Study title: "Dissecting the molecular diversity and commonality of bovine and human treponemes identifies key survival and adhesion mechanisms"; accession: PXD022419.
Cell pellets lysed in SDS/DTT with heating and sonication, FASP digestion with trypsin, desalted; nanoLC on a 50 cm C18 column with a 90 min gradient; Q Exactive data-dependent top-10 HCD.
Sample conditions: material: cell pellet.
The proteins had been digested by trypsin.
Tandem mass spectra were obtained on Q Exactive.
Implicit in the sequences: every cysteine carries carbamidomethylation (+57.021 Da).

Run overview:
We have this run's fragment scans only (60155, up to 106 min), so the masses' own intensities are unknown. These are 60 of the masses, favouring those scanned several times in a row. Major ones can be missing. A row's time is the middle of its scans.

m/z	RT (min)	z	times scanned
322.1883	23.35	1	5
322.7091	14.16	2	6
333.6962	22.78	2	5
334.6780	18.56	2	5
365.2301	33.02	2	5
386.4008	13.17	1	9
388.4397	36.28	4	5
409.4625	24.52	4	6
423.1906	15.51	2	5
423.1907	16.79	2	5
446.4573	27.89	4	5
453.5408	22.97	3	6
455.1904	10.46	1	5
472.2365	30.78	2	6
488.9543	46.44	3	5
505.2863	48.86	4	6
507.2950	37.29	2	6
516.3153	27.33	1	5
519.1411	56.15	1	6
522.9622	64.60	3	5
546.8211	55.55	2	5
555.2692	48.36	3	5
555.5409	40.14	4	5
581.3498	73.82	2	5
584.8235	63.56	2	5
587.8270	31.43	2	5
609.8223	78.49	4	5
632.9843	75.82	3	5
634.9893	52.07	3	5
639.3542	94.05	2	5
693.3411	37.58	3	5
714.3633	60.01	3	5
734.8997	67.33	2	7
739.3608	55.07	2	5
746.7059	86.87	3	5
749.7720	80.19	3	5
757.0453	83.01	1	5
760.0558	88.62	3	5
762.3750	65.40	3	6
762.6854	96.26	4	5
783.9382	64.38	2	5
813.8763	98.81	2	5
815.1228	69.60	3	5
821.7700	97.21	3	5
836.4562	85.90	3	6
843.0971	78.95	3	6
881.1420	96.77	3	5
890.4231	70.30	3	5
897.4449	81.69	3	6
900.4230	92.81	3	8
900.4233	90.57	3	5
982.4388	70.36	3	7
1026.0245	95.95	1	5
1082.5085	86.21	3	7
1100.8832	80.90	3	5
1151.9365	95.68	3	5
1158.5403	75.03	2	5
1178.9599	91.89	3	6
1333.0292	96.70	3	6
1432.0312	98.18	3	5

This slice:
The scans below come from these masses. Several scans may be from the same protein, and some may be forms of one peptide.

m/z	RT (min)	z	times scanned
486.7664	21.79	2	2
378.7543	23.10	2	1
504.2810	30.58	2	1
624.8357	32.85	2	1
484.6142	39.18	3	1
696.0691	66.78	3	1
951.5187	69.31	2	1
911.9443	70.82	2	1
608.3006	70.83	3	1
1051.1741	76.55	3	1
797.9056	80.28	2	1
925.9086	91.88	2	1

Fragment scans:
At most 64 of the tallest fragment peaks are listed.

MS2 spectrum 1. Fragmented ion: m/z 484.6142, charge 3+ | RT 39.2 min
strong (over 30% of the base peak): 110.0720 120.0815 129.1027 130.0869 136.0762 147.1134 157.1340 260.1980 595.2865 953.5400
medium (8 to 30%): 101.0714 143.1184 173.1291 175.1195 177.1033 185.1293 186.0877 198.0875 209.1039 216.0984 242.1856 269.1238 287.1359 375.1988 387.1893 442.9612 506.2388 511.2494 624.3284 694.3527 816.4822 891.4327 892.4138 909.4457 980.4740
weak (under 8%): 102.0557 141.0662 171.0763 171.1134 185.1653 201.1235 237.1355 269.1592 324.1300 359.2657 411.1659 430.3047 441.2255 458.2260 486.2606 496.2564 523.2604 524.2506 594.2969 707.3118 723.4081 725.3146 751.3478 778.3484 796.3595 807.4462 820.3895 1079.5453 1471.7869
Sequence: LANTVHADSIAVLK
Confidence: 99%
Explained peaks:
110.0720 → imm(H)
129.1027 → y1-H2O
130.0869 → y1-NH3
143.1184 → int. AV-CO
147.1134 → y1
157.1340 → a2
171.1134 → int. AV
173.1291 → int. TV-CO
185.1293 → b2
186.0877 → int. AN
198.0875 → int. NT-H2O
201.1235 → int. TV
209.1039 → int. HA
216.0984 → int. NT
237.1355 → int. VH
242.1856 → y2-H2O
260.1980 → y2
269.1238 → int. ANT-H2O
287.1359 → int. ANT
324.1300 → int. HAD
359.2657 → y3
387.1893 → int. ADSI
411.1659 → int. HADS
430.3047 → y4
816.4822 → y8
891.4327 → b9-H2O
892.4138 → b9-NH3
909.4457 → b9
953.5400 → y9

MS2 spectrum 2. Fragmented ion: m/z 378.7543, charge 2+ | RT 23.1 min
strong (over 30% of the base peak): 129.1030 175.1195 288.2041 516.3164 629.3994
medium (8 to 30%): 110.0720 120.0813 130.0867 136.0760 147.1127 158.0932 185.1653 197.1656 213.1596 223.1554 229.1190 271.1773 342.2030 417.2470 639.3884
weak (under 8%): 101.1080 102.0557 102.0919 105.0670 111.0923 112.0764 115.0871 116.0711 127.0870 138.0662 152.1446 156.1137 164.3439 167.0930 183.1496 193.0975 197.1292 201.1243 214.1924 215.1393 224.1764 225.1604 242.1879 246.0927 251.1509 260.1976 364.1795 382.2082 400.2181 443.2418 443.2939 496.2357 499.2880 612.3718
Sequence: unassigned

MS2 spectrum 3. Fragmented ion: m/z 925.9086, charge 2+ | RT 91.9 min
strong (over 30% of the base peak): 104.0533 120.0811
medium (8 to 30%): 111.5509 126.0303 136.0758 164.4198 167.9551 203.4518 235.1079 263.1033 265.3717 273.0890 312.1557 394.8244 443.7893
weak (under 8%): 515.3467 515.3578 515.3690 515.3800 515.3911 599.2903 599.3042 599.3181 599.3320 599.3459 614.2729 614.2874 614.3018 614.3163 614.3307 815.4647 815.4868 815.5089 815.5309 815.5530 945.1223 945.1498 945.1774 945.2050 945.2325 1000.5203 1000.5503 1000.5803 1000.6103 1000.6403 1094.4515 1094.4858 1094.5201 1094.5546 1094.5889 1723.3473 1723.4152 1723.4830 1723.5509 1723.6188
Sequence: no peptide assigned

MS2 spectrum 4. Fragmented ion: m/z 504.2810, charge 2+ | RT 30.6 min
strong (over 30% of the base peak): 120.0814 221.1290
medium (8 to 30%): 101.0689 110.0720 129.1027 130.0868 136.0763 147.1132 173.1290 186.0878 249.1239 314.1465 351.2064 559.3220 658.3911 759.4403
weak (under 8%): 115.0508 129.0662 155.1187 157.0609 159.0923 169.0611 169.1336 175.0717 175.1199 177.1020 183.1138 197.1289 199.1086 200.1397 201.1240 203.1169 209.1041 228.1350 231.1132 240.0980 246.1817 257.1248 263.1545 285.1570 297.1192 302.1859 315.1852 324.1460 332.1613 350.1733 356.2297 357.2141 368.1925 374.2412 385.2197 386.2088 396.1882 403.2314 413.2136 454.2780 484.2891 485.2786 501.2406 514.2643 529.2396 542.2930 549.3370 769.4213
Sequence: TFTVGQQVK
Confidence: 99%
Explained peaks:
120.0814 → imm(F)
129.1027 → y1-H2O
130.0868 → y1-NH3
147.1132 → y1
173.1290 → int. TV-CO
183.1138 → int. TV-H2O
186.0878 → int. GQ
200.1397 → int. QV-CO
201.1240 → int. TV
221.1290 → a2
228.1350 → int. QV
231.1132 → b2-H2O
246.1817 → y2
249.1239 → b2
257.1248 → int. QQ
285.1570 → int. VGQ
314.1465 → int. GQQ
332.1613 → b3-H2O
350.1733 → b3
356.2297 → y3-H2O
357.2141 → y3-NH3
374.2412 → y3
413.2136 → int. VGQQ
484.2891 → y4-H2O
485.2786 → y4-NH3
542.2930 → y5-NH3
559.3220 → y5
658.3911 → y6
759.4403 → y7

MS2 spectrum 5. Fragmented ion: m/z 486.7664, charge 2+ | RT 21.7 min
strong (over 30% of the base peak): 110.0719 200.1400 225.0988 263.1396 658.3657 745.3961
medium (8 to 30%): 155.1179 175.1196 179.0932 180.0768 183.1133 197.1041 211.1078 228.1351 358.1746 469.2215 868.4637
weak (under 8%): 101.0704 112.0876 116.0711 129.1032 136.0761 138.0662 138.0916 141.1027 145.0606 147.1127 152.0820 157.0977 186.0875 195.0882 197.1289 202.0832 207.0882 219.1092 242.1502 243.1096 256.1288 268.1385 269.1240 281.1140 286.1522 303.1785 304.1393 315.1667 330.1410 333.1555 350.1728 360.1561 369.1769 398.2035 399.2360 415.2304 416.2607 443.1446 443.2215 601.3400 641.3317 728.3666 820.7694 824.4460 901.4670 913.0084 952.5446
Sequence: NLSGGQIQR
Confidence: 99%
Explained peaks:
101.0704 → imm(Q)
112.0876 → imm(R-NH3)
175.1196 → y1
200.1400 → a2
202.0832 → int. SGG
211.1078 → b2-NH3
228.1351 → b2
243.1096 → int. GGQ
286.1522 → y2-NH3
303.1785 → y2
315.1667 → b3
330.1410 → int. SGGQ
399.2360 → y3-NH3
416.2607 → y3
601.3400 → y5
641.3317 → y6-NH3
658.3657 → y6
728.3666 → y7-NH3
745.3961 → y7

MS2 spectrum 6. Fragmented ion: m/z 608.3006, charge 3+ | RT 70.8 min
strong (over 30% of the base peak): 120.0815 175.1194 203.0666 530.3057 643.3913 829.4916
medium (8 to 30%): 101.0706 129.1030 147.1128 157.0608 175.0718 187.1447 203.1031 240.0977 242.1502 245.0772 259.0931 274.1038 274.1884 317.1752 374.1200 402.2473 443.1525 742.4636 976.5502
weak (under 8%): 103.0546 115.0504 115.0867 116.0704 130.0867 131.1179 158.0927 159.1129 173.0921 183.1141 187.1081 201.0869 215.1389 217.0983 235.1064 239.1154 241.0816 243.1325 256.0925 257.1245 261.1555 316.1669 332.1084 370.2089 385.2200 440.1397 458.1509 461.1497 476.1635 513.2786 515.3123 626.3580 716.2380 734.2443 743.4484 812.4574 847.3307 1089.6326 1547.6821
Sequence: SDASDEELFSVLQQVR
Confidence: 99%
Explained peaks:
101.0706 → imm(Q)
120.0815 → imm(F)
158.0927 → y1-NH3
159.1129 → int. SV-CO
175.0718 → a2
175.1194 → y1
187.1081 → int. SV
203.0666 → b2
215.1389 → int. EL-CO
217.0983 → int. FS-H2O
235.1064 → int. FS
241.0816 → int. EE-H2O
242.1502 → int. LQ
243.1325 → int. EL
245.0772 → int. DE
256.0925 → b3-H2O
257.1245 → int. QQ
259.0931 → int. EE
274.1038 → b3
274.1884 → y2
332.1084 → int. SDE
370.2089 → int. LQQ
374.1200 → int. DEE
385.2200 → y3-NH3
402.2473 → y3
458.1509 → b5-H2O
461.1497 → int. SDEE
476.1635 → b5
513.2786 → y4-NH3
530.3057 → y4
626.3580 → y5-NH3
643.3913 → y5
716.2380 → b7-H2O
734.2443 → b7
742.4636 → y6
812.4574 → y7-NH3
829.4916 → y7
847.3307 → b8

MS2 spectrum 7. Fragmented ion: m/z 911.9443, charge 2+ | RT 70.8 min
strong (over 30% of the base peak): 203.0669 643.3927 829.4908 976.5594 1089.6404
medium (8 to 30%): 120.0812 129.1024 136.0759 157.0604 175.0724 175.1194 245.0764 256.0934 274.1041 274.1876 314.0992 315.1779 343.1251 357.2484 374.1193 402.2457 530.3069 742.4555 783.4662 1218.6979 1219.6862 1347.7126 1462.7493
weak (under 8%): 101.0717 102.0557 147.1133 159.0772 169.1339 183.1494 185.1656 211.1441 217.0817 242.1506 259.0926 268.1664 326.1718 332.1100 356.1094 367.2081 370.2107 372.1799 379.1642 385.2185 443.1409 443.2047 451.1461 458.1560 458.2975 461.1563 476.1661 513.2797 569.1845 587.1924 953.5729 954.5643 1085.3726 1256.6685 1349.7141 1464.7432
Same neutral mass as scan 6, in a different charge state and at about the same time. Recurring here: scan 6's b5, y1, y2, y3, y4, y5, y6 and y7.
Sequence: SDASDEELFSVLQQVR
Confidence: 99%
Explained peaks:
101.0717 → imm(Q)
102.0557 → imm(E)
120.0812 → imm(F)
159.0772 → int. AS
175.0724 → a2
175.1194 → y1
203.0669 → b2
217.0817 → int. DE-CO
242.1506 → int. LQ
245.0764 → int. DE
256.0934 → b3-H2O
259.0926 → int. EE
274.1041 → b3
274.1876 → y2
314.0992 → int. SDE-H2O
332.1100 → int. SDE
343.1251 → b4-H2O
356.1094 → int. DEE-H2O
370.2107 → int. LQQ
372.1799 → int. EEL
374.1193 → int. DEE
385.2185 → y3-NH3
402.2457 → y3
458.1560 → b5-H2O
476.1661 → b5
513.2797 → y4-NH3
530.3069 → y4
587.1924 → b6-H2O
643.3927 → y5
742.4555 → y6
829.4908 → y7
976.5594 → y8
1089.6404 → y9
1218.6979 → y10
1347.7126 → y11
1462.7493 → y12

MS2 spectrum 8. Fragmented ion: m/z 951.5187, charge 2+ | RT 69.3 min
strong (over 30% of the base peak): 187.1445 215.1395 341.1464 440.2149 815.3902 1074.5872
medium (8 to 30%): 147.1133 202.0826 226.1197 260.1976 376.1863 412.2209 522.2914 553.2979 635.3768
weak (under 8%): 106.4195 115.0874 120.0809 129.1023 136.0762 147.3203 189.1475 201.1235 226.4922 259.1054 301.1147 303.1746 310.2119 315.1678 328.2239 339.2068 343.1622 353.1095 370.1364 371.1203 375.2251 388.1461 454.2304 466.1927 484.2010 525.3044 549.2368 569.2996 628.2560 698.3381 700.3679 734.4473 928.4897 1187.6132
Sequence: TLISNGEIPQDVIFDIK
Confidence: 99%
Explained peaks:
120.0809 → imm(F)
129.1023 → y1-H2O
147.1133 → y1
187.1445 → a2
201.1235 → int. IS
202.0826 → int. SN
215.1395 → b2
226.1197 → int. PQ
259.1054 → int. SNG
260.1976 → y2
301.1147 → int. NGE
310.2119 → b3-H2O
315.1678 → int. ISN
328.2239 → b3
341.1464 → int. PQD
343.1622 → int. QDV
375.2251 → y3
376.1863 → int. IFD
388.1461 → int. SNGE
440.2149 → int. PQDV
454.2304 → int. IPQD
522.2914 → y4
553.2979 → int. PQDVI
569.2996 → b6-NH3
635.3768 → y5
698.3381 → b7-NH3
700.3679 → int. PQDVIF
734.4473 → y6
1074.5872 → y9

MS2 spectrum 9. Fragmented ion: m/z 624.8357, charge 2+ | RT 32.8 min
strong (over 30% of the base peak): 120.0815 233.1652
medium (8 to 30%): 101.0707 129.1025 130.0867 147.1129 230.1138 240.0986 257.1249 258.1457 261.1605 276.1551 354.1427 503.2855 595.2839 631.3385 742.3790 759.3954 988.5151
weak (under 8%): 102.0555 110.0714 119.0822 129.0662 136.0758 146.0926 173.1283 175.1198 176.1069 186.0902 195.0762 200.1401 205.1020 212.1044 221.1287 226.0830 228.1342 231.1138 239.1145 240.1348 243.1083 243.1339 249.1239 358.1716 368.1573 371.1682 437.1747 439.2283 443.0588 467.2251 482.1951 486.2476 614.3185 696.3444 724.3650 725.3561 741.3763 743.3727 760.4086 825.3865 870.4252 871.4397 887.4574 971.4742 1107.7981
Sequence: LFTQQQNLEK
Confidence: 99%
Explained peaks:
101.0707 → imm(Q)
102.0555 → imm(E)
120.0815 → imm(F)
129.1025 → y1-H2O
130.0867 → y1-NH3
147.1129 → y1
200.1401 → int. NL-CO
212.1044 → int. TQ-H2O
221.1287 → int. FT-CO
228.1342 → int. NL
230.1138 → int. TQ
231.1138 → int. FT-H2O
233.1652 → a2
243.1083 → int. QN
243.1339 → int. LE
249.1239 → int. FT
257.1249 → int. QQ
258.1457 → y2-H2O
261.1605 → b2
276.1551 → y2
358.1716 → int. TQQ
371.1682 → int. QQN
486.2476 → y4-NH3
503.2855 → y4
614.3185 → y5-NH3
631.3385 → y5
741.3763 → y6-H2O
742.3790 → y6-NH3
759.3954 → y6
870.4252 → y7-NH3
887.4574 → y7
971.4742 → y8-NH3
988.5151 → y8

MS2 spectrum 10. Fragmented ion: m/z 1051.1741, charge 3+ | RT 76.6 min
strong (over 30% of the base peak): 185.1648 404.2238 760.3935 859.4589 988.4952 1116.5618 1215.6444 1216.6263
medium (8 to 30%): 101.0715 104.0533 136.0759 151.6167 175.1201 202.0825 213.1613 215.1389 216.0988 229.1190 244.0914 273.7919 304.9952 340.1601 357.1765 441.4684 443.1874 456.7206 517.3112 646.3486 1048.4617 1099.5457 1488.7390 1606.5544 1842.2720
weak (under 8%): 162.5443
Sequence: unknown

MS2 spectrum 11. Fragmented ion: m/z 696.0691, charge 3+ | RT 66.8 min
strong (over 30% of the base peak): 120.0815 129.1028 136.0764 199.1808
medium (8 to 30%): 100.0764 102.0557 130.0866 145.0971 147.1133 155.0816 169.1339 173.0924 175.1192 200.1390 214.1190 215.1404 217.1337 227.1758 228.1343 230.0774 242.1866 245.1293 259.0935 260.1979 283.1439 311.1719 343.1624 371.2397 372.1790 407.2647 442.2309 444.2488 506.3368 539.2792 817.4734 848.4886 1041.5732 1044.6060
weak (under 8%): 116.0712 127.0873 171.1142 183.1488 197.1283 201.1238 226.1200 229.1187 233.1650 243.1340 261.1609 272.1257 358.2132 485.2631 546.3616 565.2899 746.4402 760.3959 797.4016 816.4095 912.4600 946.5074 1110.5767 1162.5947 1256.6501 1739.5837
Sequence: unidentified
Some peaks fit a peptide that may have been co-isolated: IIEELKTVDPVNVEVFLK, charge 3, m/z 695.74; its peaks: y1 147.1133, b2 227.1758, y2 260.1979, y3 407.2647, b4 485.2631, y4 506.3368, y7 848.4886, y9 1044.6060

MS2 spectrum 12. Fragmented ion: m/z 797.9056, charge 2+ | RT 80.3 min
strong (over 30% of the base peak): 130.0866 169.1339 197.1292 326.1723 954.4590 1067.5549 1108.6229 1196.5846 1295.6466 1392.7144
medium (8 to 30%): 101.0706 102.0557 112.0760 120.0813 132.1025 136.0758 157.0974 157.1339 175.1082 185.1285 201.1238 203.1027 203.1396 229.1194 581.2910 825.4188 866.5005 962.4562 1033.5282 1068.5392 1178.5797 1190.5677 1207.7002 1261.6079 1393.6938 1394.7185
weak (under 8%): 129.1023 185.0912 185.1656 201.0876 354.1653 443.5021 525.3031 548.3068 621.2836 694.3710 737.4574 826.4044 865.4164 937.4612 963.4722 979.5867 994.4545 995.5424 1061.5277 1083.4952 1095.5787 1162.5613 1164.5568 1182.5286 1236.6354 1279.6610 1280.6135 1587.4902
Sequence: TTPVELEMLQVEAI plus a sodium ion in place of a proton (+21.982 Da), site not determined
Confidence: 90%
Explained peaks:
101.0706 → imm(Q)
102.0557 → imm(E)
132.1025 → y1
175.1082 → a2
185.0912 → b2-H2O
185.1285 → y2-H2O
203.1027 → b2
203.1396 → y2
326.1723 → int. PVE
354.1653 → y3
581.2910 → y5
694.3710 → y6
825.4188 → y7
954.4590 → y8
1067.5549 → y9
1178.5797 → y10-H2O
1196.5846 → y10
1295.6466 → y11
1392.7144 → y12

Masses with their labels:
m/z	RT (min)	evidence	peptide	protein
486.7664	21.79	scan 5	NLSGGQIQR	ABC transporter ATP-binding protein/permease (A0A0B7GVY7)
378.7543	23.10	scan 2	unlabelled	-
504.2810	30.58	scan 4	TFTVGQQVK	nusG
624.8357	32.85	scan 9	LFTQQQNLEK	ABC transporter ATP-binding protein/permease (A0A0B7GVY7)
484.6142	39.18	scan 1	LANTVHADSIAVLK	ABC transporter ATP-binding protein/permease (A0A0B7GVY7)
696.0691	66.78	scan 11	unlabelled	-
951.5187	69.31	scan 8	TLISNGEIPQDVIFDIK	nusG
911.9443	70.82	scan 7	SDASDEELFSVLQQVR	ABC transporter ATP-binding protein/permease (A0A0B7GVY7)
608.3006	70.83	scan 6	SDASDEELFSVLQQVR	ABC transporter ATP-binding protein/permease (A0A0B7GVY7)
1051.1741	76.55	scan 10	unlabelled	-
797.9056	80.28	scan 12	TTPVELEMLQVEAI and a sodium ion in place of a proton (+21.982 Da), position not fixed by the fragments	nusG
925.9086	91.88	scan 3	unlabelled	-

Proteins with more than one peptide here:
- Scans 1, 5, 6, 7 and 9: 4 peptides of ABC transporter ATP-binding protein/permease (FUT82_04290, A0A0B7GVY7, Treponema phagedenis). These scans cover residues 442-457, 478-486, 537-550 and 573-582 of its 591 residues.
- Scans 4, 8 and 12: 3 peptides of Transcription termination/antitermination protein NusG (nusG, A0A0B7GX15, Treponema phagedenis). These scans cover residues 24-40, 131-139 and 172-185 of its 185 residues.